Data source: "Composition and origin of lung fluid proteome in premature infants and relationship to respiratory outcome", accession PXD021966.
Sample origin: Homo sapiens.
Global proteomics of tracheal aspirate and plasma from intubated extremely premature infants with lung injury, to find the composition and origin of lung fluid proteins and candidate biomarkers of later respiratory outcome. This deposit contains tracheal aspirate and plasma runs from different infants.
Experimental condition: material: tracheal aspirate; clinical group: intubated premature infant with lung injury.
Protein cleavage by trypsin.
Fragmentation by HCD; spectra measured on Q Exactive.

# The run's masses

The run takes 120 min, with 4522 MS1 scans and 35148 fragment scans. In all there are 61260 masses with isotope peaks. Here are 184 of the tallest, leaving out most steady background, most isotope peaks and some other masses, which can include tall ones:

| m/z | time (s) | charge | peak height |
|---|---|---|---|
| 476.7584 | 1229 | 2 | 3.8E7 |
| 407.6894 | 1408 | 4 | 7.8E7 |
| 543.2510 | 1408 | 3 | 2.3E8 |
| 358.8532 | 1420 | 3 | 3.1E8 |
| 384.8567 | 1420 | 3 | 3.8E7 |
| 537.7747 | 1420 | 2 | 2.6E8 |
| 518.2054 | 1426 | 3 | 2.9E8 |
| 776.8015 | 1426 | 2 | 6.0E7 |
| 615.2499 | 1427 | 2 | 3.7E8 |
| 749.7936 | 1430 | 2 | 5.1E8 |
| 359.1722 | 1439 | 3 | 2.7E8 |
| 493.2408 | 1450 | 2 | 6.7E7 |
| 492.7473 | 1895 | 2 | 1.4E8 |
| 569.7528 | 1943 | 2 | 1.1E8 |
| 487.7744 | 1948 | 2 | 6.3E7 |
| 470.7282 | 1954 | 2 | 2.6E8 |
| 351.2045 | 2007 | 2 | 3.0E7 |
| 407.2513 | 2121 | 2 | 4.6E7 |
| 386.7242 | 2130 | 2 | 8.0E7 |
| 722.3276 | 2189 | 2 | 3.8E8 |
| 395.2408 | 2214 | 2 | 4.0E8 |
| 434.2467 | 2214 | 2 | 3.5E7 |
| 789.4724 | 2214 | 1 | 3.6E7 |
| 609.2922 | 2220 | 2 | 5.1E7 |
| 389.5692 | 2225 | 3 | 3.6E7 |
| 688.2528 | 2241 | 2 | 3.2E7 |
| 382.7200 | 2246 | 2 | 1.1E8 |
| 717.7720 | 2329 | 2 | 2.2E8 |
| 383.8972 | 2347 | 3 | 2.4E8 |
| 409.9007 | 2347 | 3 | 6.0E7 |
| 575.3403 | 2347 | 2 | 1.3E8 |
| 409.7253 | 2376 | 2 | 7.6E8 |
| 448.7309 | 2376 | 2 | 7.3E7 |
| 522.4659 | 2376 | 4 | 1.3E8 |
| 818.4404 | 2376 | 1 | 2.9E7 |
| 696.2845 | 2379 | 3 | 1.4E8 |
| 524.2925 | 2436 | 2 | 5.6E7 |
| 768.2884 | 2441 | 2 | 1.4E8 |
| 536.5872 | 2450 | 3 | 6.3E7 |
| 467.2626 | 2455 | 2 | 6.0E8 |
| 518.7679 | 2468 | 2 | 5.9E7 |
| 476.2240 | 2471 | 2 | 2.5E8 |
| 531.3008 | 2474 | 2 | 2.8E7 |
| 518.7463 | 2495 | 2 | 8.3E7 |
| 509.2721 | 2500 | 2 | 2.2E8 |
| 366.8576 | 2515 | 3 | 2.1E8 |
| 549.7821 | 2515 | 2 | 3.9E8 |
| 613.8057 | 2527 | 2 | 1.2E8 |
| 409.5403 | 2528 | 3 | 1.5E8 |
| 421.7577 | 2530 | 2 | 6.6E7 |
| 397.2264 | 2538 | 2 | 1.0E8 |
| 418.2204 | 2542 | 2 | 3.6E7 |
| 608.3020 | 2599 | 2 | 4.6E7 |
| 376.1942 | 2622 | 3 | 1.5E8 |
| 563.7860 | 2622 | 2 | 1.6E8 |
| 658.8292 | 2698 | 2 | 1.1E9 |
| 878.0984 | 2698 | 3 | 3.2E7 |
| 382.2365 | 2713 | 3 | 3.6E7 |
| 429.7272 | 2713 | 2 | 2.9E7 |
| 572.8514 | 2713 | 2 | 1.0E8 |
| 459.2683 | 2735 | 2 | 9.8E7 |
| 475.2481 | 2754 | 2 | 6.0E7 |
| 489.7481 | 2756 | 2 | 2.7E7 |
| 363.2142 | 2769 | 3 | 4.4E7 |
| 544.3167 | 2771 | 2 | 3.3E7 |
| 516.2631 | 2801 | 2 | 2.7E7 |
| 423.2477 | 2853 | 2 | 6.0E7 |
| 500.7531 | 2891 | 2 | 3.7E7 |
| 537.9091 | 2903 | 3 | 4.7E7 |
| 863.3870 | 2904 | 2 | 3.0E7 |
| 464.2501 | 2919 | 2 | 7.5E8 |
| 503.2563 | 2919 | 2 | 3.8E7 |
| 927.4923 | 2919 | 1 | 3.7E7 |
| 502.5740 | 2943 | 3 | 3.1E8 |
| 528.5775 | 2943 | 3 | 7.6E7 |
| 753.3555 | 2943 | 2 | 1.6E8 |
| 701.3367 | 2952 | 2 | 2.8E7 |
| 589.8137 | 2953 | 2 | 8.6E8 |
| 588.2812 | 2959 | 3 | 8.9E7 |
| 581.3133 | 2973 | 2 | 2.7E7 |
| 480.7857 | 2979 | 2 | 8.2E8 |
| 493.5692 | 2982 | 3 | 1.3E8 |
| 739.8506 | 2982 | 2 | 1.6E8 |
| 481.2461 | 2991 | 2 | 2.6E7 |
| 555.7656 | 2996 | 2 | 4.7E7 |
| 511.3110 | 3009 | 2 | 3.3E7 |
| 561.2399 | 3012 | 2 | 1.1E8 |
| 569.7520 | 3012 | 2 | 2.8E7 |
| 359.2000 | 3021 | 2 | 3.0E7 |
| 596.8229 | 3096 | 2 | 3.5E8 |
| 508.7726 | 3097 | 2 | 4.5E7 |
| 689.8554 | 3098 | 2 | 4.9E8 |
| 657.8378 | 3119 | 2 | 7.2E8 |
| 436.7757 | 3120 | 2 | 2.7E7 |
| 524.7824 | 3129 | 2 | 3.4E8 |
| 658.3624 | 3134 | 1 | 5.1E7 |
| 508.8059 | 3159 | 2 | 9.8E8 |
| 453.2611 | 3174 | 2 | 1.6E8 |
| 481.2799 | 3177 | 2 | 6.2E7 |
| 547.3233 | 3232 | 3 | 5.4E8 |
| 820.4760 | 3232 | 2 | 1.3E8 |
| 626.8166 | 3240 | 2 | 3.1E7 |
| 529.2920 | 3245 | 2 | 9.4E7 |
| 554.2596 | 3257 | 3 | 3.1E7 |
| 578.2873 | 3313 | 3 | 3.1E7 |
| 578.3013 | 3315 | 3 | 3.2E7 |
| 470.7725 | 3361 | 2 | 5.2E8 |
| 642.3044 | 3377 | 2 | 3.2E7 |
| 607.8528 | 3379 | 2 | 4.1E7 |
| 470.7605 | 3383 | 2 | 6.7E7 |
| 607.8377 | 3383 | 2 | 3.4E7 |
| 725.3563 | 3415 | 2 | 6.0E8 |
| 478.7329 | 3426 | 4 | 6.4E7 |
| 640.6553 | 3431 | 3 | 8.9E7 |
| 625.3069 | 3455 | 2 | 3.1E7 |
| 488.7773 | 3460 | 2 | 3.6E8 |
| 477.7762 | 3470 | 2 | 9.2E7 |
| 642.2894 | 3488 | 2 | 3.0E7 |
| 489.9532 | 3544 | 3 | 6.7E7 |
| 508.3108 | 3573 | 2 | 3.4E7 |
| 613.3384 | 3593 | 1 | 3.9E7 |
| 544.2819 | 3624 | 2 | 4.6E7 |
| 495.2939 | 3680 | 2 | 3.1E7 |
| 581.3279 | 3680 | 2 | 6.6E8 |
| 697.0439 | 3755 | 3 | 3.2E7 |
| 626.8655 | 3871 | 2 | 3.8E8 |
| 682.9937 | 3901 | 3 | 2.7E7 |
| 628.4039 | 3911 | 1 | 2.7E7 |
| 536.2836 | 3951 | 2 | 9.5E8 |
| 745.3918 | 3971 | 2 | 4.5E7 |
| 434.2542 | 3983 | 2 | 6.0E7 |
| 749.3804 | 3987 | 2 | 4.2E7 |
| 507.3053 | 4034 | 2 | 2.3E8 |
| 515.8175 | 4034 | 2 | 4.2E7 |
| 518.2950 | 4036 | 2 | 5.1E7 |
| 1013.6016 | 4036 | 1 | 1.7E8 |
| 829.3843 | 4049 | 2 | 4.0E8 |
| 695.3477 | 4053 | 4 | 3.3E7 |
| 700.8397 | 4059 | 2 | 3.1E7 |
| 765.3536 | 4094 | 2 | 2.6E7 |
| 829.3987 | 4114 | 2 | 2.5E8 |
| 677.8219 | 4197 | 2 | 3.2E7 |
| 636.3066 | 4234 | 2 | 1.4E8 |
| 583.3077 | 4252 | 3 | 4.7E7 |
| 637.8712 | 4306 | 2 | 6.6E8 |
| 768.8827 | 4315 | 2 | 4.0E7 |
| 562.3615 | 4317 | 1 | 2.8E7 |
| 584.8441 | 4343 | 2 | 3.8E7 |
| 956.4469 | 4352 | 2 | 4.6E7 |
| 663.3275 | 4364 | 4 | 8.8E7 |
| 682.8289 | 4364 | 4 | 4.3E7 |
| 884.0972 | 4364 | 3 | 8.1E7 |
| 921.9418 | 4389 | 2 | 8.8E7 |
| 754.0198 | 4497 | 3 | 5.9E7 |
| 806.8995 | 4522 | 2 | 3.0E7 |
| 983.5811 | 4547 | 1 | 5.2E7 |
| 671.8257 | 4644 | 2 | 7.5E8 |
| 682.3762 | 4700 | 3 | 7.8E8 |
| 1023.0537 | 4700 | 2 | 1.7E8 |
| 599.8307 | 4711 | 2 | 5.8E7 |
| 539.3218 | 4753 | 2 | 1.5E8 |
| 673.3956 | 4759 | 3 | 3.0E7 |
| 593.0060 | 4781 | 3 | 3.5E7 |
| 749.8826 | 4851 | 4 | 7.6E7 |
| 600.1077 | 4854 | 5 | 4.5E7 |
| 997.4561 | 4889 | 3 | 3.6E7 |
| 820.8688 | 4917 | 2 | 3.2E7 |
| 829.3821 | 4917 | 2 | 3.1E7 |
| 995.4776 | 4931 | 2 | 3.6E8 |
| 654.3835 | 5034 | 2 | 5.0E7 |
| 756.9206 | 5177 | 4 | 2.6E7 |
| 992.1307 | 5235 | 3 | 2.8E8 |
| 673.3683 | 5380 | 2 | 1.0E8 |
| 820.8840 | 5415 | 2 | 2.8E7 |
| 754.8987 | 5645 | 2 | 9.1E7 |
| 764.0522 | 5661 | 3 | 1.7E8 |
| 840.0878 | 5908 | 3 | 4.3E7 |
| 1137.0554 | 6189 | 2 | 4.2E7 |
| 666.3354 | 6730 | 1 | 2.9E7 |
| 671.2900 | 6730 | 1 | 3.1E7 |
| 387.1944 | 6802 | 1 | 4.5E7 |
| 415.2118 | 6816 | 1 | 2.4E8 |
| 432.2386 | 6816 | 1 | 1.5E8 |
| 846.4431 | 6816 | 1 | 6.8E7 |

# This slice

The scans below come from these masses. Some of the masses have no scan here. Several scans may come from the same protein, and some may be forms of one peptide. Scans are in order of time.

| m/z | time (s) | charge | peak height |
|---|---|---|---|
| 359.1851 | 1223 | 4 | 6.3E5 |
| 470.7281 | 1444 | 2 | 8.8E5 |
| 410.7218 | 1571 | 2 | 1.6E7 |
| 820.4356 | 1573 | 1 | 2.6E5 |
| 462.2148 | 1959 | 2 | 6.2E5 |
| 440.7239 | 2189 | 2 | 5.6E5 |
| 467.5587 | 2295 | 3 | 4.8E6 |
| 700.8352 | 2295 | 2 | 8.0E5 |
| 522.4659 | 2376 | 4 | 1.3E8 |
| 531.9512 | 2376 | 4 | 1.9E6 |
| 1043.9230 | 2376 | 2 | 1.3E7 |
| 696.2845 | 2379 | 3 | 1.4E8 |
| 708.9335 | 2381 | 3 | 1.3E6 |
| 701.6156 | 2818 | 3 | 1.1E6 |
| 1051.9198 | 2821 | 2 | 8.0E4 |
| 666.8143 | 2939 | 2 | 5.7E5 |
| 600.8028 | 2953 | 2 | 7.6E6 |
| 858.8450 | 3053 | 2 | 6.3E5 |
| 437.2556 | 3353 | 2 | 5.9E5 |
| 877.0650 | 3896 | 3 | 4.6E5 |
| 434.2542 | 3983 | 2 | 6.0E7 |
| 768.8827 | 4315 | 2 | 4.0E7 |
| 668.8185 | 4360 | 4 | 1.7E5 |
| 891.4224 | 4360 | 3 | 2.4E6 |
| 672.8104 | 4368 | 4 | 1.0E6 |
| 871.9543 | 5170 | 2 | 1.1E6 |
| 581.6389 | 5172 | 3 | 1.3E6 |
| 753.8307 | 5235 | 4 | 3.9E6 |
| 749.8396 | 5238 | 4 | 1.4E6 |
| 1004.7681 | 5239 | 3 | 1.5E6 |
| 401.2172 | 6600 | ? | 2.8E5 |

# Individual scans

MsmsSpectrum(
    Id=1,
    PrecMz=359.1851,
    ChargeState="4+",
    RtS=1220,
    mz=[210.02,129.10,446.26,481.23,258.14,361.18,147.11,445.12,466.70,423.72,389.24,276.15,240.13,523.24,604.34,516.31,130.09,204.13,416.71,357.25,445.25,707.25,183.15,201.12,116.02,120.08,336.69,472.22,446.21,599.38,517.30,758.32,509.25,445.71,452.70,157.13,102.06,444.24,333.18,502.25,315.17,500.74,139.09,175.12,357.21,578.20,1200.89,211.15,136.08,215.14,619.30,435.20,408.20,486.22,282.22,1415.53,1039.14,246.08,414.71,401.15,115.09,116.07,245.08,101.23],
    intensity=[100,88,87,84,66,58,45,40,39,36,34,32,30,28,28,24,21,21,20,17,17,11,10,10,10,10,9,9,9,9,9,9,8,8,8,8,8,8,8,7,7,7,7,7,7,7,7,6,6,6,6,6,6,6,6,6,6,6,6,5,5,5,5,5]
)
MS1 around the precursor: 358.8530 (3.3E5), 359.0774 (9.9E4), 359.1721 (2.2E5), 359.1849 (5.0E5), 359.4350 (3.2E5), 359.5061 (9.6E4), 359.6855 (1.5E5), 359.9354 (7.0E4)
Peptide call: KEC[Carbamidomethyl]C[Carbamidomethyl]EKPLLEK
Reliability: 99%
From: Albumin (ALB, P02768)
Matched peaks: 102.06: imm E, 129.10: y(1)-H2O, 130.09: y(1)-NH3, 147.11: y(1), 240.13: b(2)-H2O, 258.14: b(2), 276.15: y(2), 389.24: y(3), 401.15: b(3)-NH3, 466.70: b(7)(2+), 523.24: b(8)(2+), 578.20: b(4), 599.38: y(5), 707.25: b(5)

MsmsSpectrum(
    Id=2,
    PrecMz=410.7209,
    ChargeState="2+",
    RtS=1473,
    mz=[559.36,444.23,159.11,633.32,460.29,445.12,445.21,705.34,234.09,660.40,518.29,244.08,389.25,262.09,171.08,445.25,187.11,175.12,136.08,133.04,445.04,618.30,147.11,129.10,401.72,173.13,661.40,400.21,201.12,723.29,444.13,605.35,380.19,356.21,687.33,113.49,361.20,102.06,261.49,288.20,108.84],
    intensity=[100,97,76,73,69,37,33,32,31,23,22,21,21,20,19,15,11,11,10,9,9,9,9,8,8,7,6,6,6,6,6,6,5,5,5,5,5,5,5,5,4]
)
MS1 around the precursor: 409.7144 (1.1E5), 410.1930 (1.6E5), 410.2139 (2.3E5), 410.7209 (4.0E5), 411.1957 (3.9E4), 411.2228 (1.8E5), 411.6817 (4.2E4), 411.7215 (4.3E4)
Peptide call: C[Carbamidomethyl]TVATLR
Reliability: 99%
From: Albumin (ALB, P02768)
Matched peaks: 133.04: a(1), 175.12: y(1), 234.09: a(2), 244.08: b(2)-H2O, 262.09: b(2), 288.20: y(2), 389.25: y(3), 401.72: precursor-H2O(2+), 460.29: y(4), 559.36: y(5), 660.40: y(6)

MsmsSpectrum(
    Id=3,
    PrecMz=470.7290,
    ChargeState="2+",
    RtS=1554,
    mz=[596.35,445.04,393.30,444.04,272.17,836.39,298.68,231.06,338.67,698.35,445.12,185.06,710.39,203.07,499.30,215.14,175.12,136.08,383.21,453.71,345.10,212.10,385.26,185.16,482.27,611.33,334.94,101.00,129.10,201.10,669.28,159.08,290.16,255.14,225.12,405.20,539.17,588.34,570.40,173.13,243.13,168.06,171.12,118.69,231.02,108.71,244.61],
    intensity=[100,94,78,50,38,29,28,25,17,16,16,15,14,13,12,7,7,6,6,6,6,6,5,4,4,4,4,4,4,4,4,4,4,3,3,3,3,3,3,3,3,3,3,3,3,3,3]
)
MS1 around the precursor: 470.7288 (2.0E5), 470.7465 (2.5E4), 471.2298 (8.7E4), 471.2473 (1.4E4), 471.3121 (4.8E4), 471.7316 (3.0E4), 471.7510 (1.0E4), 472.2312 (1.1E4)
Peptide call: DDNPNLPR
Reliability: 99%
From: Albumin (ALB, P02768)
Matched peaks: 175.12: y(1), 203.07: a(2), 231.06: b(2), 255.14: y(2)-NH3, 272.17: y(2), 290.16: y(5)-NH3(2+), 298.68: y(5)(2+), 345.10: b(3), 385.26: y(3), 482.27: y(4)-NH3, 499.30: y(4), 539.17: b(5)-NH3, 596.35: y(5), 669.28: b(6), 710.39: y(6)

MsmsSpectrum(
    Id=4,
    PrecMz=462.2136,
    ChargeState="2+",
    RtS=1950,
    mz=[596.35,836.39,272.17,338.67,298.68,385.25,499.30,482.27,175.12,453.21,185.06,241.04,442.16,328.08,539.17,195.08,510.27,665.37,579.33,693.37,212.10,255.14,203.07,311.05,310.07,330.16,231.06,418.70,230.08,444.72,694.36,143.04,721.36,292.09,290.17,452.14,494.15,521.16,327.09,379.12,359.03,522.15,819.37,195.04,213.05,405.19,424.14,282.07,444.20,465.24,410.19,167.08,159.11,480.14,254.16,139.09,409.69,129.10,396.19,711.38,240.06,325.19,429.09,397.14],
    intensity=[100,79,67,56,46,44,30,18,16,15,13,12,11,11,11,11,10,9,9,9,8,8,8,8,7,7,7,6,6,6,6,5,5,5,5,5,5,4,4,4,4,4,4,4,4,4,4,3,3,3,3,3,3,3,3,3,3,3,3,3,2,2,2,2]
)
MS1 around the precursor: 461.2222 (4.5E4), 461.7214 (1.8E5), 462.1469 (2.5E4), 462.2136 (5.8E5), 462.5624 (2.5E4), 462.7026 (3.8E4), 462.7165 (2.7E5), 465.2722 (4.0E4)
Compared with scan 3, the neutral mass is about 17.03 Da lighter. The peaks in common include that scan's b(2), y(1), y(2), y(3), y(4), y(5) and y(5)(2+). Shifted by that mass: scan 3's b(3) to 328.08, y(6) to 693.37.
Peptide call: DDN[Ammonia-loss]PNLPR
Reliability: 75%
From: Albumin (ALB, P02768), if the peptide is right
Matched peaks: 167.08: internal N[Ammonia-loss]P-CO, 175.12: y(1), 195.08: internal N[Ammonia-loss]P, 203.07: a(2), 212.10: internal PN, 213.05: b(2)-H2O, 231.06: b(2), 254.16: y(2)-H2O, 255.14: y(2)-NH3, 272.17: y(2), 290.17: y(5)-NH3(2+), 298.68: y(5)(2+), 310.07: b(3)-H2O, 311.05: b(3)-NH3, 325.19: internal PNL, 328.08: b(3), 338.67: y(6)-NH3(2+), 385.25: y(3), 396.19: y(7)-NH3(2+), 453.21: precursor-H2O(2+), 482.27: y(4)-NH3, 499.30: y(4), 521.16: b(5)-H2O, 522.15: b(5)-NH3, 539.17: b(5), 579.33: y(5)-NH3, 596.35: y(5), 693.37: y(6)

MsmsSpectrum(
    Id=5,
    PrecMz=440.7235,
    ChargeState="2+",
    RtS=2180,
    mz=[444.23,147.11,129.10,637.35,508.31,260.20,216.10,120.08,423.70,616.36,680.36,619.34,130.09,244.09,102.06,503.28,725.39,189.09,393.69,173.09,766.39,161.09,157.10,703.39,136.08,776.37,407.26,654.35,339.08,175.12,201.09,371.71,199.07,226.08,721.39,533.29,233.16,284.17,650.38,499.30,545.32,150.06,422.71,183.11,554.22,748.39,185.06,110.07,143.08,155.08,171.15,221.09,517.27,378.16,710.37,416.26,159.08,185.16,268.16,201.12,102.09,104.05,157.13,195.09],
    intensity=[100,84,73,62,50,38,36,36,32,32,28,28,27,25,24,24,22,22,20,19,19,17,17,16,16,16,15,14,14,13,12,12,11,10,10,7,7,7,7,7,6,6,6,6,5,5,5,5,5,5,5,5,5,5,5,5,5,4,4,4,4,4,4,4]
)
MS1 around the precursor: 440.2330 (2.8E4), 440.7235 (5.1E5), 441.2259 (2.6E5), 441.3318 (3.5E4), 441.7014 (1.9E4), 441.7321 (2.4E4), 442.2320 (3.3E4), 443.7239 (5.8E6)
Peptide call: NEETFLK
Reliability: 99%
From: Albumin (ALB, P02768)
Matched peaks: 102.06: imm E, 120.08: imm F, 129.10: y(1)-H2O, 130.09: y(1)-NH3, 147.11: y(1), 216.10: a(2), 226.08: b(2)-H2O, 244.09: b(2), 260.20: y(2), 378.16: internal ETF, 407.26: y(3), 508.31: y(4), 619.34: y(5)-H2O, 637.35: y(5), 748.39: y(6)-H2O, 766.39: y(6)

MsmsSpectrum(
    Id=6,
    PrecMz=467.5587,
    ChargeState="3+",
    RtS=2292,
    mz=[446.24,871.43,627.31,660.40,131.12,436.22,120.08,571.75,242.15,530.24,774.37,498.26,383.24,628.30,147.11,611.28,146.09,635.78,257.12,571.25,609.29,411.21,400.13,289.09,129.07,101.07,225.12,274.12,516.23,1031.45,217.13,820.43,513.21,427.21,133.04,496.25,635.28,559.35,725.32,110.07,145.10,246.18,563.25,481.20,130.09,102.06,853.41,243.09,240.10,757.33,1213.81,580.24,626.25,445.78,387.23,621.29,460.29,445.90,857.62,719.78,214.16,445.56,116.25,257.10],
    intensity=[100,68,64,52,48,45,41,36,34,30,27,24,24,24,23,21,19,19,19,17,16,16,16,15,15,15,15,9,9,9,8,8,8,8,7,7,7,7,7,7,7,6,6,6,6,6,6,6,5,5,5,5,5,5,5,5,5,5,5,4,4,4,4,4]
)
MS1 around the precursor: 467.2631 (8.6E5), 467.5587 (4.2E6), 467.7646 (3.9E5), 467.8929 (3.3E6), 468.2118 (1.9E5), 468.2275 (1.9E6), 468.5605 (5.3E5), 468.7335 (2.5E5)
Peptide call: LQQC[Carbamidomethyl]PFEDHVK
Reliability: 99%
From: Albumin (ALB, P02768)
Matched peaks: 101.07: imm Q, 102.06: imm E, 110.07: imm H, 120.08: imm F, 130.09: y(1)-NH3, 133.04: imm C(cam), 147.11: y(1), 225.12: b(2)-NH3, 242.15: b(2), 246.18: y(2), 257.12: internal QQ, 289.09: internal QC[Carbamidomethyl], 383.24: y(3), 427.21: y(7)-H2O(2+), 436.22: y(7)(2+), 498.26: y(4), 513.21: b(4)-NH3, 516.23: y(8)(2+), 530.24: b(4), 571.25: y(9)-H2O(2+), 571.75: y(9)-NH3(2+), 609.29: y(5)-H2O, 626.25: internal PFEDH, 627.31: y(5), 635.28: y(10)-H2O(2+), 635.78: y(10)-NH3(2+), 725.32: internal PFEDHV, 757.33: b(6)-NH3, 853.41: y(7)-H2O, 871.43: y(7), 1031.45: y(8)

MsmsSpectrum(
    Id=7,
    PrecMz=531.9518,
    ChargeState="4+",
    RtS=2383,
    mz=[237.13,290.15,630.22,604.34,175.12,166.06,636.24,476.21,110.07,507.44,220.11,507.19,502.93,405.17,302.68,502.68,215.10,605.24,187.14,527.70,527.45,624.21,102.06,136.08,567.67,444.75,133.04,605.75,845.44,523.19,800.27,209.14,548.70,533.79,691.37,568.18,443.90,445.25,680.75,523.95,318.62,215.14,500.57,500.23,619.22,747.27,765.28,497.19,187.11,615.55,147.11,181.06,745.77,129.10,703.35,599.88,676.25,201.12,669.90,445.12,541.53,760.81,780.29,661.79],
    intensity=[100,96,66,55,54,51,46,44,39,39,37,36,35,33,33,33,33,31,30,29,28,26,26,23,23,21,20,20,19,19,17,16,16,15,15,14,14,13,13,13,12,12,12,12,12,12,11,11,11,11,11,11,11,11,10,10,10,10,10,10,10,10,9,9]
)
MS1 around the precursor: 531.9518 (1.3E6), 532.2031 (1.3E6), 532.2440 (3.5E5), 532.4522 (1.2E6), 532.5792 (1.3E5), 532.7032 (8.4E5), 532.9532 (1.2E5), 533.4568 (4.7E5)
Peptide call: VHTEC[Carbamidomethyl]C[Carbamidomethyl]HGDLLEC[Carbamidomethyl]ADDR and a calcium ion in place of two protons (+37.947 Da), position not fixed by the fragments
Reliability: 90%
From: Albumin (ALB, P02768)
Matched peaks: 102.06: imm E, 110.07: imm H, 133.04: imm C(cam), 175.12: y(1), 209.14: a(2), 237.13: b(2), 290.15: y(2), 318.62: y(5)(2+), 405.17: y(3), 476.21: y(4), 497.19: b(12)(3+), 507.19: y(16)(4+), 507.44: y(16)(4+)+i, 527.45: precursor-H2O(4+), 527.70: precursor-NH3(4+), 567.67: b(9)(2+), 624.21: b(10)(2+), 630.22: y(15)(3+), 636.24: y(5), 680.75: b(11)(2+), 747.27: y(6)-H2O, 765.28: y(6)

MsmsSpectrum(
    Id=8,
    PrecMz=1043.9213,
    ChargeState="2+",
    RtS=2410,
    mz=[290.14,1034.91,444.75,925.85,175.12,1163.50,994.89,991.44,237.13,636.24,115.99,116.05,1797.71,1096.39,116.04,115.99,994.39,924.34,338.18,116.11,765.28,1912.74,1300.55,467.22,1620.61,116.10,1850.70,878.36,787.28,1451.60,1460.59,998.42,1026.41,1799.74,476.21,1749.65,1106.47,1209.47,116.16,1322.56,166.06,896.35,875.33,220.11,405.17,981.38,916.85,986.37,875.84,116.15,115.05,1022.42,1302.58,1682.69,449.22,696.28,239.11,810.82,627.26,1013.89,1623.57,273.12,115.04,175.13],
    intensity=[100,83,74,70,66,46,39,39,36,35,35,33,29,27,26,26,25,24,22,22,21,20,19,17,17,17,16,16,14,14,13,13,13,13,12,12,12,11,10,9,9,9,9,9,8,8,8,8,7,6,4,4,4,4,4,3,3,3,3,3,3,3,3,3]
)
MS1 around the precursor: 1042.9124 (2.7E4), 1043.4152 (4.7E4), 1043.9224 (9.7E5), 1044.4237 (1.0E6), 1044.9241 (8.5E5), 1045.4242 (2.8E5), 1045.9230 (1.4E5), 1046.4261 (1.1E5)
Relative to scan 7, the neutral mass is about 37.95 Da lighter. The peaks in common include scan 7's b(2), y(1), y(2), y(3), y(4), y(5) and y(6).
Peptide call: VHTEC[Carbamidomethyl]C[Carbamidomethyl]HGDLLEC[Carbamidomethyl]ADDR
Reliability: 99%
From: Albumin (ALB, P02768)
Matched peaks: 175.12: y(1), 237.13: b(2), 239.11: internal HT, 273.12: y(2)-NH3, 290.14: y(2), 338.18: b(3), 405.17: y(3), 449.22: b(4)-H2O, 467.22: b(4), 476.21: y(4), 627.26: b(5), 636.24: y(5), 765.28: y(6), 787.28: b(6), 810.82: y(13)(2+), 875.33: y(14)(2+), 878.36: y(7), 896.35: a(7), 916.85: y(15)-H2O(2+), 924.34: b(7), 925.85: y(15)(2+), 981.38: b(8), 991.44: y(8), 994.39: y(16)(2+), 994.89: y(16)(2+)+i, 1034.91: precursor-H2O(2+), 1096.39: b(9), 1106.47: y(9), 1163.50: y(10), 1209.47: b(10), 1300.55: y(11), 1322.56: b(11), 1451.60: b(12), 1460.59: y(12), 1620.61: y(13), 1682.69: b(14), 1749.65: y(14), 1797.71: b(15), 1850.70: y(15), 1912.74: b(16)

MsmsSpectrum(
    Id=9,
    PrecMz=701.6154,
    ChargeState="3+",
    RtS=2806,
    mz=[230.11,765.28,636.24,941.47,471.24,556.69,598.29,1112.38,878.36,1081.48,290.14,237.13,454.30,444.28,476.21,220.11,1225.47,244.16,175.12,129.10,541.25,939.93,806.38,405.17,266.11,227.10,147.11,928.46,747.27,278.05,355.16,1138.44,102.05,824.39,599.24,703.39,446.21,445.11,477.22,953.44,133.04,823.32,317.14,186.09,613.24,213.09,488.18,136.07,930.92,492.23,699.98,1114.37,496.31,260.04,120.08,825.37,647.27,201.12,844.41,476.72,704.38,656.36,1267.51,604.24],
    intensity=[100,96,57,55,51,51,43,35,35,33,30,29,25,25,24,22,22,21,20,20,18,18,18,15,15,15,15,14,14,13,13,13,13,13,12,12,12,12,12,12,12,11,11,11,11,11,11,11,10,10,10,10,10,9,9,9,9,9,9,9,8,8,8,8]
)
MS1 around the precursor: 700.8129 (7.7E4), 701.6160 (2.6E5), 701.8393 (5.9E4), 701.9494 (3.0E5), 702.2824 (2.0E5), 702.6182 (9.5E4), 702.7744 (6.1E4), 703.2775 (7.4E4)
Relative to scan 8, the neutral mass is about 16.00 Da heavier. Shared peaks include that scan's b(2), y(1), y(2), y(3), y(4), y(5), y(6) and y(7). Moved by the same mass: scan 8's b(9) to 1112.38, b(10) to 1225.47.
Peptide call: VHTEC[Carbamidomethyl]C[Carbamidomethyl]H[Oxidation]GDLLEC[Carbamidomethyl]ADDR
Reliability: 70%
From: Albumin (ALB, P02768), if the peptide is right
Matched peaks: 102.05: imm E, 133.04: imm C(cam), 175.12: y(1), 237.13: b(2), 290.14: y(2), 405.17: y(3), 471.24: internal DLLE, 476.21: y(4), 556.69: b(9)(2+), 613.24: b(10)(2+), 636.24: y(5), 747.27: y(6)-H2O, 765.28: y(6), 878.36: y(7), 1112.38: b(9), 1225.47: b(10)

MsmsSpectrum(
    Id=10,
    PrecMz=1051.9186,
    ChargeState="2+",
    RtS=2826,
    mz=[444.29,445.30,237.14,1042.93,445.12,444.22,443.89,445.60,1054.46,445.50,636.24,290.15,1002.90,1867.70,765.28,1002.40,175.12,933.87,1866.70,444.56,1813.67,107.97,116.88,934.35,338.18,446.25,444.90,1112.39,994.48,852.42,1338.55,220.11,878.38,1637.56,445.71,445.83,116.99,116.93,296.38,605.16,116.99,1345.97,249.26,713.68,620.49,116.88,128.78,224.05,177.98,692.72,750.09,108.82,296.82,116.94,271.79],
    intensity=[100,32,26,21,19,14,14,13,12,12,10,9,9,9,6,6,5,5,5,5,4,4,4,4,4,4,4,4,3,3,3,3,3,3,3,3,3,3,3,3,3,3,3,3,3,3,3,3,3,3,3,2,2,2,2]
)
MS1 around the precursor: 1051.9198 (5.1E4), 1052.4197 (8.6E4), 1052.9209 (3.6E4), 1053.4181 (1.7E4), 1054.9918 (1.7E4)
Against scan 8, this peptide measures about 15.99 Da heavier. The peaks in common include that scan's b(2), b(3), y(1), y(2), y(5), y(6) and y(7). Shifted by that mass, divided by the ion's charge: scan 8's b(9) to 1112.39, b(11) to 1338.55, b(15) to 1813.67, y(15) to 1866.70, y(15)(2+) to 933.87.
Peptide call: VHTEC[Carbamidomethyl]C[Carbamidomethyl]H[Oxidation]GDLLEC[Carbamidomethyl]ADDR
Reliability: 70%
From: Albumin (ALB, P02768), if the peptide is right
Matched peaks: 175.12: y(1), 237.14: b(2), 290.15: y(2), 338.18: b(3), 636.24: y(5), 765.28: y(6), 878.38: y(7), 933.87: y(15)(2+), 1002.40: y(16)(2+), 1002.90: y(16)(2+)+i, 1042.93: precursor-H2O(2+), 1112.39: b(9), 1338.55: b(11), 1813.67: b(15), 1866.70: y(15), 1867.70: y(15)+i

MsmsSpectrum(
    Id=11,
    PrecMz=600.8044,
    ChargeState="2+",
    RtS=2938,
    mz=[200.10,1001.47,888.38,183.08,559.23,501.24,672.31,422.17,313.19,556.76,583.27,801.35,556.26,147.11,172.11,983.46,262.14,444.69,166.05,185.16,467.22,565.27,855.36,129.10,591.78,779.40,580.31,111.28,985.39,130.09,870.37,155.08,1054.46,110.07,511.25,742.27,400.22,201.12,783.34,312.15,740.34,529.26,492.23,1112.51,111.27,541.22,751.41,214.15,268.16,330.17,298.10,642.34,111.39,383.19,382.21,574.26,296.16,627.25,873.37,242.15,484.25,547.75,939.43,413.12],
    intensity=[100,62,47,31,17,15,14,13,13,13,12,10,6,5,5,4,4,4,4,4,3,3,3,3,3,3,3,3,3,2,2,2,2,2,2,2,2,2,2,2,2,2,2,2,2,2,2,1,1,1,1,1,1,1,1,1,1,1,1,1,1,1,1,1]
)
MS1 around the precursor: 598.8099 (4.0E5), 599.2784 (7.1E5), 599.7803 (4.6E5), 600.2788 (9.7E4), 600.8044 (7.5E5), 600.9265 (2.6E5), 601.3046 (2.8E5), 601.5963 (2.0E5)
Peptide call: AKLSELHC[Carbamidomethyl]DK
Reliability: 99%
From: Hemoglobin subunit epsilon (HBE1, P02100) (or a close relative)
Matched peaks: 110.07: imm H, 129.10: y(1)-H2O, 130.09: y(1)-NH3, 147.11: y(1), 201.12: internal LS, 262.14: y(2), 298.10: internal HC[Carbamidomethyl], 312.15: internal LSE-H2O, 330.17: internal LSE, 413.12: internal HC[Carbamidomethyl]D, 422.17: y(3), 444.69: y(7)(2+), 467.22: internal SELH, 492.23: y(8)-H2O(2+), 501.24: y(8)(2+), 541.22: y(4)-H2O, 559.23: y(4), 672.31: y(5), 783.34: y(6)-H2O, 801.35: y(6), 870.37: y(7)-H2O, 888.38: y(7), 983.46: y(8)-H2O, 1001.47: y(8)

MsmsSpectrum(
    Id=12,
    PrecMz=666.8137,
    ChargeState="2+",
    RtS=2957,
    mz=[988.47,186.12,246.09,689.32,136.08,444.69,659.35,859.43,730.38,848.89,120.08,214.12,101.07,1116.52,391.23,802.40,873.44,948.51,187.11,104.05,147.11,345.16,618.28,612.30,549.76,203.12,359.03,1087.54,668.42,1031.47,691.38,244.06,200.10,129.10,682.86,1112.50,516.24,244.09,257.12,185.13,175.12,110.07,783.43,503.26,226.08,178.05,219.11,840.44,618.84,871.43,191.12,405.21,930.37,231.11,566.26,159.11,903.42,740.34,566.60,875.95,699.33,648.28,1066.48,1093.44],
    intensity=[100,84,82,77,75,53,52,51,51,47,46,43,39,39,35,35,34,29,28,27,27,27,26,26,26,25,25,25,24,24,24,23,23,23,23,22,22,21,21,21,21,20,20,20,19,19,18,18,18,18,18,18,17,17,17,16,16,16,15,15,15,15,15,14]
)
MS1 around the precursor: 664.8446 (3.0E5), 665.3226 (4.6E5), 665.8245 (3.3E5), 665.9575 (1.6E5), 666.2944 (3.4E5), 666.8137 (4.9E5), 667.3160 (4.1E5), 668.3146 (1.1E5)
Peptide call: MNVEEAGGEALGR
Reliability: 99%
From: Hemoglobin subunit epsilon (HBE1, P02100) (or a close relative)
Matched peaks: 104.05: imm M, 175.12: y(1), 226.08: internal GGE-H2O, 244.09: internal GGE, 246.09: b(2), 345.16: b(3), 659.35: y(7), 730.38: y(8), 859.43: y(9), 988.47: y(10), 1087.54: y(11)
Further peaks fit a co-eluting peptide: NVQDAIADAEQR (2+), giving 214.12: b(2), 503.26: y(4), 618.28: y(5), 689.32: y(6), 802.40: y(7), 873.44: y(8), 1116.52: y(10)

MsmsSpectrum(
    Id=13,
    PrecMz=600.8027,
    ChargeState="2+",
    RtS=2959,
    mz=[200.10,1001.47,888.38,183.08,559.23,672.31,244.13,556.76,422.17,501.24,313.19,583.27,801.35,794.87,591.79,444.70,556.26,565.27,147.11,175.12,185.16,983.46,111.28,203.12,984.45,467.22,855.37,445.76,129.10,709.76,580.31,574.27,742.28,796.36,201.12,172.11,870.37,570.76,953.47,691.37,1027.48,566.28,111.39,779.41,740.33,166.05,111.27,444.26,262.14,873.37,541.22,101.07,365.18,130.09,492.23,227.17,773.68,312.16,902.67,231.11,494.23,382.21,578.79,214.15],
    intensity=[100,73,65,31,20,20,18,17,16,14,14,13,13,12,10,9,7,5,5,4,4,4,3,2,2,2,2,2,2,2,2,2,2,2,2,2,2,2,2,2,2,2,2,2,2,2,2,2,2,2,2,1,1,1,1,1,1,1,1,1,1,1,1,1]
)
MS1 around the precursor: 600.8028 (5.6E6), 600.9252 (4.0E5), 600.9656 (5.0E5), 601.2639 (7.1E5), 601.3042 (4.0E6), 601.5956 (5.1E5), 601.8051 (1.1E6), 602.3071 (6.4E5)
The same precursor as scan 11 and at about the same time. The peaks in common include that scan's y(3), y(4), y(5), y(6), y(7), y(7)(2+), y(8) and y(8)(2+).
Peptide call: AKLSELHC[Carbamidomethyl]DK
Reliability: 99%
From: Hemoglobin subunit epsilon (HBE1, P02100) (or a close relative)
Matched peaks: 129.10: y(1)-H2O, 130.09: y(1)-NH3, 147.11: y(1), 201.12: internal LS, 244.13: y(2)-H2O, 262.14: y(2), 422.17: y(3), 444.70: y(7)(2+), 467.22: internal SELH, 492.23: y(8)-H2O(2+), 501.24: y(8)(2+), 541.22: y(4)-H2O, 559.23: y(4), 672.31: y(5), 801.35: y(6), 870.37: y(7)-H2O, 888.38: y(7), 983.46: y(8)-H2O, 1001.47: y(8)

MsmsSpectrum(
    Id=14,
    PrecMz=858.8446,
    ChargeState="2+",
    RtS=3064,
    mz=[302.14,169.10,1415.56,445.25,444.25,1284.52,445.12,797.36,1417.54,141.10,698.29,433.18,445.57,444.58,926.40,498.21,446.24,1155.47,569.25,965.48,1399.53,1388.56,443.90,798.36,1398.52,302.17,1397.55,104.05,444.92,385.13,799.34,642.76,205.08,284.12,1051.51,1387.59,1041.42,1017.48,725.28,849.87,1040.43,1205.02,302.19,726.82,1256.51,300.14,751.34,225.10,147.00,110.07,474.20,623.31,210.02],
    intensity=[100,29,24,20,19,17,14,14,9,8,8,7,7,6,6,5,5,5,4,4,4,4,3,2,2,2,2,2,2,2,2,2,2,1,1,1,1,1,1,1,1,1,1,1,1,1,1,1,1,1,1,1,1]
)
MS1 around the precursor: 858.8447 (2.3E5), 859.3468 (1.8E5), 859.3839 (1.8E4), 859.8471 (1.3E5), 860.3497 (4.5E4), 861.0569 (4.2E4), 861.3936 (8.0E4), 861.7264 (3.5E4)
Peptide call: SHC[Carbamidomethyl]IAEVENDEMPAD
Reliability: 99%
From: Albumin (ALB, P02768)
Matched peaks: 104.05: imm M, 110.07: imm H, 141.10: internal PA-CO, 169.10: internal PA, 205.08: y(2), 225.10: b(2), 284.12: y(3)-H2O, 300.14: internal MPA, 302.14: y(3), 385.13: b(3), 433.18: y(4), 474.20: internal C[Carbamidomethyl]IAE, 498.21: b(4), 569.25: b(5), 642.76: b(11)(2+), 698.29: b(6), 797.36: b(7), 926.40: b(8), 1040.43: b(9), 1155.47: b(10), 1284.52: b(11), 1397.55: b(12)-H2O, 1398.52: b(12)-NH3, 1399.53: b(12)-NH3+i, 1415.56: b(12)

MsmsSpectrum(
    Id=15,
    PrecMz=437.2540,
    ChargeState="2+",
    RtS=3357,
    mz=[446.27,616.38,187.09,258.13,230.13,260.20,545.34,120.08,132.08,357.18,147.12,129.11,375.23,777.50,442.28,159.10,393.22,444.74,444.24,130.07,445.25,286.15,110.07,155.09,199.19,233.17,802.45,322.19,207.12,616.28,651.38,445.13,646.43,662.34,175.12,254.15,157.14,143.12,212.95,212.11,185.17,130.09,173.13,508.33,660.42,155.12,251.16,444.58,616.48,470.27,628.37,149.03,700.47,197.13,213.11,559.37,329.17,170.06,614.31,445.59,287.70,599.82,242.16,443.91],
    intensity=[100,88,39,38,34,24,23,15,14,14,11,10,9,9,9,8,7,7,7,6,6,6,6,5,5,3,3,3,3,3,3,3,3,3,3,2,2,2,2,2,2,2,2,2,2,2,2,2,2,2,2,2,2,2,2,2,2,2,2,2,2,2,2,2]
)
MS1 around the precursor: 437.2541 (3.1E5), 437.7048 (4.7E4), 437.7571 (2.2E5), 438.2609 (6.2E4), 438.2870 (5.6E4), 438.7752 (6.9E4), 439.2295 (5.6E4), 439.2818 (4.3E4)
Peptide call: AWAVARLS
Reliability: 98%
From: Albumin (ALB, P02768)
Matched peaks: 375.23: y(3), 393.22: y(7)-NH3(2+), 446.27: y(4), 545.34: y(5), 616.38: y(6), 802.45: y(7)

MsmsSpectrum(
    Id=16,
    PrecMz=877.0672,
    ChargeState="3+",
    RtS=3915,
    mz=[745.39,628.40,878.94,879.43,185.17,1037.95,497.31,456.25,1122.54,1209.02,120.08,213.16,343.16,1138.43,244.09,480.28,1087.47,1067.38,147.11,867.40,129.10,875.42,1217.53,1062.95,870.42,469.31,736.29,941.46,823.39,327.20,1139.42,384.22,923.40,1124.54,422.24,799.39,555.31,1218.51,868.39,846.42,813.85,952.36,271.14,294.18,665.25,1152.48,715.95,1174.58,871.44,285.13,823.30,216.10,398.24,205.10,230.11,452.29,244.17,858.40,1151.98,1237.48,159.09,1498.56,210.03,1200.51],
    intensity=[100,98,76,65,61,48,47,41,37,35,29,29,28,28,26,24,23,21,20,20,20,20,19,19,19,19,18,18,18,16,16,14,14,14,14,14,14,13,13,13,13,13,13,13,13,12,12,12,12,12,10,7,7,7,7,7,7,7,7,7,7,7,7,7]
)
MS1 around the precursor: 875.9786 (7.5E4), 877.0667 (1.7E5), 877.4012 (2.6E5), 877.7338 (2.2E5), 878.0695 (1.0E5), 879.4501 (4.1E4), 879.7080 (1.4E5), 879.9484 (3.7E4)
Peptide call: LVNEVTEFAKTC[Carbamidomethyl]VADESAENC[Carbamidomethyl]DK
Reliability: 99%
From: Albumin (ALB, P02768)
Matched peaks: 120.08: imm F, 129.10: y(1)-H2O, 147.11: y(1), 185.17: a(2), 213.16: b(2), 327.20: b(3), 343.16: internal VNE, 456.25: b(4), 555.31: b(5), 665.25: y(5), 736.29: y(6), 813.85: y(14)(2+), 952.36: y(8), 1037.95: y(18)(2+), 1067.38: y(9), 1087.47: y(19)(2+), 1138.43: y(10), 1151.98: y(20)(2+), 1152.48: y(20)(2+)+i, 1200.51: y(21)-NH3(2+), 1209.02: y(21)(2+), 1237.48: y(11), 1498.56: y(13)

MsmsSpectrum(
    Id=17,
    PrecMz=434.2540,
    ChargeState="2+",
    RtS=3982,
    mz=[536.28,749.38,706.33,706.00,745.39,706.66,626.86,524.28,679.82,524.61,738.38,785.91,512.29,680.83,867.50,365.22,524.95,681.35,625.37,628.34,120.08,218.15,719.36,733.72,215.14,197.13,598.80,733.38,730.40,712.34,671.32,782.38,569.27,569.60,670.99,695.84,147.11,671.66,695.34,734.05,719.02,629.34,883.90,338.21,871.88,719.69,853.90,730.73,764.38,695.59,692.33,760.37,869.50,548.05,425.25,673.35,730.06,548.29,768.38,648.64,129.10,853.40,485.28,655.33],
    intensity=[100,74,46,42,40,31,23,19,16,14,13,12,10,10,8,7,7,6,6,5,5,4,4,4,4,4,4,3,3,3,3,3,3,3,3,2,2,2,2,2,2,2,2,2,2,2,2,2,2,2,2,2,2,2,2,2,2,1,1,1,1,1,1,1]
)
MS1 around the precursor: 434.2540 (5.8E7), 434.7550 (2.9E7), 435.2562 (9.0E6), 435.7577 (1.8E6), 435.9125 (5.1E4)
Peptide call: ELLFFAK
Reliability: 80%
From: Albumin (ALB, P02768), if the peptide is right
Matched peaks: 120.08: imm F, 129.10: y(1)-H2O, 147.11: y(1), 215.14: a(2), 218.15: y(2), 338.21: b(3)-H2O, 365.22: y(3), 425.25: precursor-H2O(2+), 485.28: b(4)-H2O, 512.29: y(4), 625.37: y(5), 867.50: precursor

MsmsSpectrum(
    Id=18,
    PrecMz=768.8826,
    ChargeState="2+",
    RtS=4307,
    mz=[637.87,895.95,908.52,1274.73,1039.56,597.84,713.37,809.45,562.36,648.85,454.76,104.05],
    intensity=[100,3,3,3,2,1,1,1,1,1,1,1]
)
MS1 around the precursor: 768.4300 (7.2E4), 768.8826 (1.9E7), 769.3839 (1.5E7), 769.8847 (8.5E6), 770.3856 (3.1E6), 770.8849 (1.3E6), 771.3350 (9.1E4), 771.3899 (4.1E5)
Peptide call: LVRPEVDVMC[Carbamidomethyl]TAF
Reliability: 85%
From: Albumin (ALB, P02768)
Matched peaks: 104.05: imm M, 454.76: b(8)(2+), 809.45: b(7), 908.52: b(8), 1039.56: b(9)

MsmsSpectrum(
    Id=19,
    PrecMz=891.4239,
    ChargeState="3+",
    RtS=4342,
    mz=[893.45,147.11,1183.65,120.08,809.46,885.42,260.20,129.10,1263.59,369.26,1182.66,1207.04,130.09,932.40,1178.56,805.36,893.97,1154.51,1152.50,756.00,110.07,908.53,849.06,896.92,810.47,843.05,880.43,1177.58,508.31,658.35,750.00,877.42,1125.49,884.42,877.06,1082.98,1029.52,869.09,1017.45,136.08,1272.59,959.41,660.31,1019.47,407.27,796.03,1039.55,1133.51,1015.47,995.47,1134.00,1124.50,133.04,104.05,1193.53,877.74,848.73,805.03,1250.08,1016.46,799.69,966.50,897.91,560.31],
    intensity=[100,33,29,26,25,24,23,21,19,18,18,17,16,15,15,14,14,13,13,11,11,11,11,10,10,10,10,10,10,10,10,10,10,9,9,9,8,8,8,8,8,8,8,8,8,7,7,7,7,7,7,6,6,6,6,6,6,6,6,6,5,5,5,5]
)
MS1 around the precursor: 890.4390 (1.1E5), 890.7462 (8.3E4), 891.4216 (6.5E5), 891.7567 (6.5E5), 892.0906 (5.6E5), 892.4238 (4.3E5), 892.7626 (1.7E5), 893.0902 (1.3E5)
Relative to scan 18, this peptide measures about 1135.50 Da heavier. Recurring here: scan 18's b(7), b(8) and b(9).
Peptide call: LVRPEVDVMC[Carbamidomethyl]TAFHDNEETFLK plus a sodium ion in place of a proton (+21.982 Da), site not determined
Reliability: 90%
From: Albumin (ALB, P02768)
Matched peaks: 104.05: imm M, 110.07: imm H, 120.08: imm F, 129.10: y(1)-H2O, 130.09: y(1)-NH3, 133.04: imm C(cam), 147.11: y(1), 260.20: y(2), 369.26: b(3), 407.27: y(3), 508.31: y(4), 809.46: b(7), 880.43: y(7), 885.42: precursor-H2O(3+), 896.92: b(15)(2+), 908.53: b(8), 932.40: y(15)(2+), 1017.45: y(8), 1039.55: b(9), 1082.98: b(18)(2+), 1124.50: b(19)-H2O(2+), 1133.51: b(19)(2+), 1152.50: y(19)(2+), 1154.51: y(9), 1207.04: b(20)(2+), 1263.59: b(21)(2+)

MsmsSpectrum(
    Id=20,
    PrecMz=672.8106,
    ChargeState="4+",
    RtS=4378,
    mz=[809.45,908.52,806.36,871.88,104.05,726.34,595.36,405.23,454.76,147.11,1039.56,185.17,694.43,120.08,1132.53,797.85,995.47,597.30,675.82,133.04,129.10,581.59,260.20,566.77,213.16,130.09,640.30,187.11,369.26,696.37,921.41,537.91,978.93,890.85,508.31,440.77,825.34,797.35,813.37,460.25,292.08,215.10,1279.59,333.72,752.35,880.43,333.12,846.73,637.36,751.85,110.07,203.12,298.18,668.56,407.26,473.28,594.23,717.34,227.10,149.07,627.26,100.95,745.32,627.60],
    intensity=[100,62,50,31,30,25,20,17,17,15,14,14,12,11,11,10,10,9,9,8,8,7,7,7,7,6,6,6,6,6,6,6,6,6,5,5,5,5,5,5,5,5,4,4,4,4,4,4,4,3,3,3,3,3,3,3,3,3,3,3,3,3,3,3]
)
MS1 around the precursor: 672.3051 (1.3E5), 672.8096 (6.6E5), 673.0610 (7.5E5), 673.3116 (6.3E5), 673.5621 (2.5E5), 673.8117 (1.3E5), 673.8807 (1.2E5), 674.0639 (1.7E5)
Peptide call: no peptide assigned

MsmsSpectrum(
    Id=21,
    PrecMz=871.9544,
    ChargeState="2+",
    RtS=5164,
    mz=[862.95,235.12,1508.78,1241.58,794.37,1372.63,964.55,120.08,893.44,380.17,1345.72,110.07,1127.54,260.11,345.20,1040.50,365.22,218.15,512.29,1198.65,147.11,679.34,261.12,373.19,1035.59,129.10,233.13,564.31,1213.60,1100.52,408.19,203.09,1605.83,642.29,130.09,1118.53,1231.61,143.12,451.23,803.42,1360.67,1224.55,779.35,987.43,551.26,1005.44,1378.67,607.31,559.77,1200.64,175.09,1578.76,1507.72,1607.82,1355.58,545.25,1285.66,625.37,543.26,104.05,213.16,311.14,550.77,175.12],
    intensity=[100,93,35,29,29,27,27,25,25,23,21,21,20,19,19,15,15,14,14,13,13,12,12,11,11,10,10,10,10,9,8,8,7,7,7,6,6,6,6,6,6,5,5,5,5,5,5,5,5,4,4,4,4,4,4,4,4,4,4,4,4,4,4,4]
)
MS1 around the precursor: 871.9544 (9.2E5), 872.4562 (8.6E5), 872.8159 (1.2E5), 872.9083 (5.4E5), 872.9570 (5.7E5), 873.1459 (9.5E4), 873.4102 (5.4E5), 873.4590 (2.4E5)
Peptide call: HPYFYAPELLFFAK
Reliability: 99%
From: Albumin (ALB, P02768)
Matched peaks: 110.07: imm H, 120.08: imm F, 129.10: y(1)-H2O, 130.09: y(1)-NH3, 147.11: y(1), 218.15: y(2), 233.13: internal PY-CO, 235.12: b(2), 261.12: internal PY, 311.14: internal YF, 365.22: y(3), 380.17: b(3)-H2O, 408.19: internal PYF, 512.29: y(4), 545.25: b(4), 550.77: b(9)-H2O(2+), 551.26: b(9)-H2O(2+)+i, 559.77: b(9)(2+), 607.31: b(10)-H2O(2+), 625.37: y(5), 642.29: internal PYFYA, 779.35: b(6), 803.42: y(13)(2+), 862.95: precursor-H2O(2+), 964.55: y(8), 987.43: b(8)-H2O, 1005.44: b(8), 1035.59: y(9), 1100.52: b(9)-H2O, 1118.53: b(9), 1198.65: y(10), 1213.60: b(10)-H2O, 1231.61: b(10), 1345.72: y(11), 1360.67: b(11)-H2O, 1378.67: b(11), 1507.72: b(12)-H2O, 1508.78: y(12), 1605.83: y(13)

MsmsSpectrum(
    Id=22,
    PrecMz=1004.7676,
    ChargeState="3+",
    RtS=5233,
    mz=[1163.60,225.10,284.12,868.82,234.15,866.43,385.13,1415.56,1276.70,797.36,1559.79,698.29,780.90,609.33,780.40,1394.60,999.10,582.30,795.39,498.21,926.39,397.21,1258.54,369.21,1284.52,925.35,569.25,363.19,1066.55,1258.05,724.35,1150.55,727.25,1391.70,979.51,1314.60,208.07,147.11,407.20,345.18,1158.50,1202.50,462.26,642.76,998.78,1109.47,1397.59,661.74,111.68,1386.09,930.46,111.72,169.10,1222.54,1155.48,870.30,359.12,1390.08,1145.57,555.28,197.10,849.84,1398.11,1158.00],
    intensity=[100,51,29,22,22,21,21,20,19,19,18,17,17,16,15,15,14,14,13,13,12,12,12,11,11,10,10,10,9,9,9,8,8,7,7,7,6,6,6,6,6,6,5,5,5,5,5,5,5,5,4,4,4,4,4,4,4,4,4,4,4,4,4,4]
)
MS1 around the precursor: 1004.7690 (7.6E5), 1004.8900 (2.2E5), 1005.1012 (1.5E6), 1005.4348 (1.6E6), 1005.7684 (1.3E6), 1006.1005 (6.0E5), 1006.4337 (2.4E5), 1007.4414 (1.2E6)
Relative to scan 14, this peptide measures about 1295.61 Da heavier. Shared peaks include scan 14's b(2), b(3), b(4), b(5), b(6), b(7) and b(10).
Peptide call: SHC[Carbamidomethyl]IAEVENDEMPADLPSLAADFVESK + a calcium ion in place of two protons (+37.947 Da) (site open)
Reliability: 90%
From: Albumin (ALB, P02768)
Matched peaks: 147.11: y(1), 169.10: internal PA, 197.10: a(2), 225.10: b(2), 234.15: y(2), 284.12: internal PAD, 345.18: y(3)-H2O, 359.12: internal END, 363.19: y(3), 369.21: internal PSLA, 385.13: b(3), 397.21: internal PADL, 462.26: y(4), 498.21: b(4), 555.28: internal PSLAAD, 569.25: b(5), 582.30: y(11)(2+), 609.33: y(5), 661.74: b(11)(2+), 698.29: b(6), 724.35: y(6), 727.25: b(12)(2+), 780.40: y(15)(2+), 780.90: y(15)(2+)+i, 795.39: y(7), 797.36: b(7), 866.43: y(8), 868.82: b(15)(2+), 925.35: b(16)(2+), 979.51: y(9), 998.78: precursor-H2O(3+), 999.10: precursor-NH3(3+), 1066.55: y(10), 1109.47: b(20)(2+), 1145.57: y(11)-H2O, 1155.48: b(10), 1158.00: y(21)(2+), 1158.50: y(21)(2+)+i, 1163.60: y(11), 1202.50: b(22)(2+), 1222.54: y(22)(2+), 1258.05: y(23)(2+), 1276.70: y(12), 1314.60: y(24)(2+), 1386.09: y(25)-NH3(2+), 1390.08: b(25)(2+), 1391.70: y(13), 1394.60: y(25)(2+), 1559.79: y(15)

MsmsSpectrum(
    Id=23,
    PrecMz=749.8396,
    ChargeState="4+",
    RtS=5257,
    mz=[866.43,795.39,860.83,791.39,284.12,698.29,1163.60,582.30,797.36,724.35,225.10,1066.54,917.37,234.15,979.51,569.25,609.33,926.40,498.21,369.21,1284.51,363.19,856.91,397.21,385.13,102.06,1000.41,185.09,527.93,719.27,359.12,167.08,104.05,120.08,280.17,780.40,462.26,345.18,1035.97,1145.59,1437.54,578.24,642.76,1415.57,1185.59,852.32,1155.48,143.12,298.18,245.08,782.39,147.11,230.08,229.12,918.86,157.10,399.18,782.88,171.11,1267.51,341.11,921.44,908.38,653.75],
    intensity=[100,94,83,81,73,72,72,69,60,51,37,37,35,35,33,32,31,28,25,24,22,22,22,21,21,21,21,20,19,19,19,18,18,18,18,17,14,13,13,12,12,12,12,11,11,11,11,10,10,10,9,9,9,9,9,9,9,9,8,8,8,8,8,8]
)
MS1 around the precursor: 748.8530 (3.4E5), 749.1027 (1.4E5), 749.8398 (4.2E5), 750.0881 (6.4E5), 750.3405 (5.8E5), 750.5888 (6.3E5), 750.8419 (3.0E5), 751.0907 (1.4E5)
Compared with scan 22, this peptide measures about 15.95 Da lighter. The peaks in common include that scan's y(5), y(6), y(7), y(8), y(9), y(10), y(11) and y(11)(2+). Shifted by that mass, divided by the ion's charge: scan 22's b(15)(2+) to 860.83, b(16)(2+) to 917.37.
Peptide call: SHC[Carbamidomethyl]IAEVENDEMPADLPSLAADFVESK and a sodium ion in place of a proton (+21.982 Da), position not fixed by the fragments
Reliability: 90%
From: Albumin (ALB, P02768)
Matched peaks: 102.06: imm E, 104.05: imm M, 120.08: imm F, 147.11: y(1), 157.10: internal PS-CO, 167.08: internal PS-H2O, 185.09: internal PS, 225.10: b(2), 229.12: internal EV, 230.08: internal ND, 234.15: y(2), 245.08: internal DE, 280.17: internal LPS-H2O, 298.18: internal LPS, 341.11: internal END-H2O, 345.18: y(3)-H2O, 359.12: internal END, 363.19: y(3), 369.21: internal PSLA, 385.13: b(3), 399.18: b(7)(2+), 462.26: y(4), 498.21: b(4), 569.25: b(5), 578.24: b(10)(2+), 582.30: y(11)(2+), 609.33: y(5), 642.76: b(11)(2+), 698.29: b(6), 724.35: y(6), 782.39: y(15)-H2O(2+), 782.88: y(15)-NH3(2+), 791.39: y(15)(2+), 795.39: y(7), 797.36: b(7), 852.32: b(15)-NH3(2+), 856.91: y(16)(2+), 860.83: b(15)(2+), 866.43: y(8), 917.37: b(16)(2+), 921.44: y(17)(2+), 926.40: b(8), 979.51: y(9), 1000.41: b(18)-H2O(2+), 1035.97: y(19)(2+), 1066.54: y(10), 1145.59: y(11)-H2O, 1155.48: b(10), 1163.60: y(11), 1284.51: b(11), 1415.57: b(12)

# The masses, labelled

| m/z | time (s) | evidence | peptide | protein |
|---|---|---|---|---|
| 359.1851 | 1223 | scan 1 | KEC[Carbamidomethyl]C[Carbamidomethyl]EKPLLEK | ALB |
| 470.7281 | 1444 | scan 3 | DDNPNLPR | ALB |
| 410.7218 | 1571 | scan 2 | C[Carbamidomethyl]TVATLR | ALB |
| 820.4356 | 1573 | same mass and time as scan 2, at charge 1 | C[Carbamidomethyl]TVATLR | ALB |
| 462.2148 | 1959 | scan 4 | DDN[Ammonia-loss]PNLPR (uncertain) | ALB, if the peptide is right |
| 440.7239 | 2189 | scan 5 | NEETFLK | ALB |
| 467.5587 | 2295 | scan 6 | LQQC[Carbamidomethyl]PFEDHVK | ALB |
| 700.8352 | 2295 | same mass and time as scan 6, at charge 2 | LQQC[Carbamidomethyl]PFEDHVK | ALB |
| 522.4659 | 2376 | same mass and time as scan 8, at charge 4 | VHTEC[Carbamidomethyl]C[Carbamidomethyl]HGDLLEC[Carbamidomethyl]ADDR | ALB |
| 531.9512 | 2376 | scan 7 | VHTEC[Carbamidomethyl]C[Carbamidomethyl]HGDLLEC[Carbamidomethyl]ADDR with a calcium ion in place of two protons (+37.947 Da) (unlocalised) | ALB |
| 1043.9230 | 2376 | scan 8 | VHTEC[Carbamidomethyl]C[Carbamidomethyl]HGDLLEC[Carbamidomethyl]ADDR | ALB |
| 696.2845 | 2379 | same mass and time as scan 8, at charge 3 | VHTEC[Carbamidomethyl]C[Carbamidomethyl]HGDLLEC[Carbamidomethyl]ADDR | ALB |
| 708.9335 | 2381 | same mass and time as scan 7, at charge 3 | VHTEC[Carbamidomethyl]C[Carbamidomethyl]HGDLLEC[Carbamidomethyl]ADDR + a calcium ion in place of two protons (+37.947 Da) (site open) | ALB |
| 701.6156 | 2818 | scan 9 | VHTEC[Carbamidomethyl]C[Carbamidomethyl]H[Oxidation]GDLLEC[Carbamidomethyl]ADDR (uncertain) | ALB, if the peptide is right |
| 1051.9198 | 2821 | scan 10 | VHTEC[Carbamidomethyl]C[Carbamidomethyl]H[Oxidation]GDLLEC[Carbamidomethyl]ADDR (uncertain) | ALB, if the peptide is right |
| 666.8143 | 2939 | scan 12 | MNVEEAGGEALGR | HBE1 (or a close relative) |
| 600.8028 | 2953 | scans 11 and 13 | AKLSELHC[Carbamidomethyl]DK | HBE1 (or a close relative) |
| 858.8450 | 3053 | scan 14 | SHC[Carbamidomethyl]IAEVENDEMPAD | ALB |
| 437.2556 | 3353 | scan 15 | AWAVARLS | ALB |
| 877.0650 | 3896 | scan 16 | LVNEVTEFAKTC[Carbamidomethyl]VADESAENC[Carbamidomethyl]DK | ALB |
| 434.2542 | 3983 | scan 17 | ELLFFAK (uncertain) | ALB, if the peptide is right |
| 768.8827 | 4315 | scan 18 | LVRPEVDVMC[Carbamidomethyl]TAF | ALB |
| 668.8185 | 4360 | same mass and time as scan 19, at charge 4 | LVRPEVDVMC[Carbamidomethyl]TAFHDNEETFLK with a sodium ion in place of a proton (+21.982 Da); the site is not settled | ALB |
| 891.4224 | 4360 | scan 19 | LVRPEVDVMC[Carbamidomethyl]TAFHDNEETFLK with a sodium ion in place of a proton (+21.982 Da) (unlocalised) | ALB |
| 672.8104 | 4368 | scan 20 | unlabelled | - |
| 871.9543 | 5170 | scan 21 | HPYFYAPELLFFAK | ALB |
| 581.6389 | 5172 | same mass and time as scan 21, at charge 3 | HPYFYAPELLFFAK | ALB |
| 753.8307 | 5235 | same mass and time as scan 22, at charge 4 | SHC[Carbamidomethyl]IAEVENDEMPADLPSLAADFVESK with a calcium ion in place of two protons (+37.947 Da) (unlocalised) | ALB |
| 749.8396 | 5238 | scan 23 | SHC[Carbamidomethyl]IAEVENDEMPADLPSLAADFVESK with a sodium ion in place of a proton (+21.982 Da); the site is not settled | ALB |
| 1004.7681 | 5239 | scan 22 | SHC[Carbamidomethyl]IAEVENDEMPADLPSLAADFVESK with a calcium ion in place of two protons (+37.947 Da); the site is not settled | ALB |
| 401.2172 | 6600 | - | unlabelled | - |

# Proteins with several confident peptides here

- Scans 1, 2, 3, 5, 6, 7, 8, 14, 15, 16, 18, 19, 21, 22 and 23: 13 peptides of Albumin (ALB, P02768). These scans cover residues 55-88, 99-105, 131-160, 170-183, 237-244, 265-281 and 300-337 of its 609 residues. Scans 4, 9, 10 and 17 may belong here too.
- Scans 11, 12 and 13: 2 peptides of Hemoglobin subunit epsilon (HBE1, P02100). These scans cover residues 19-31 and 87-96 of its 147 residues.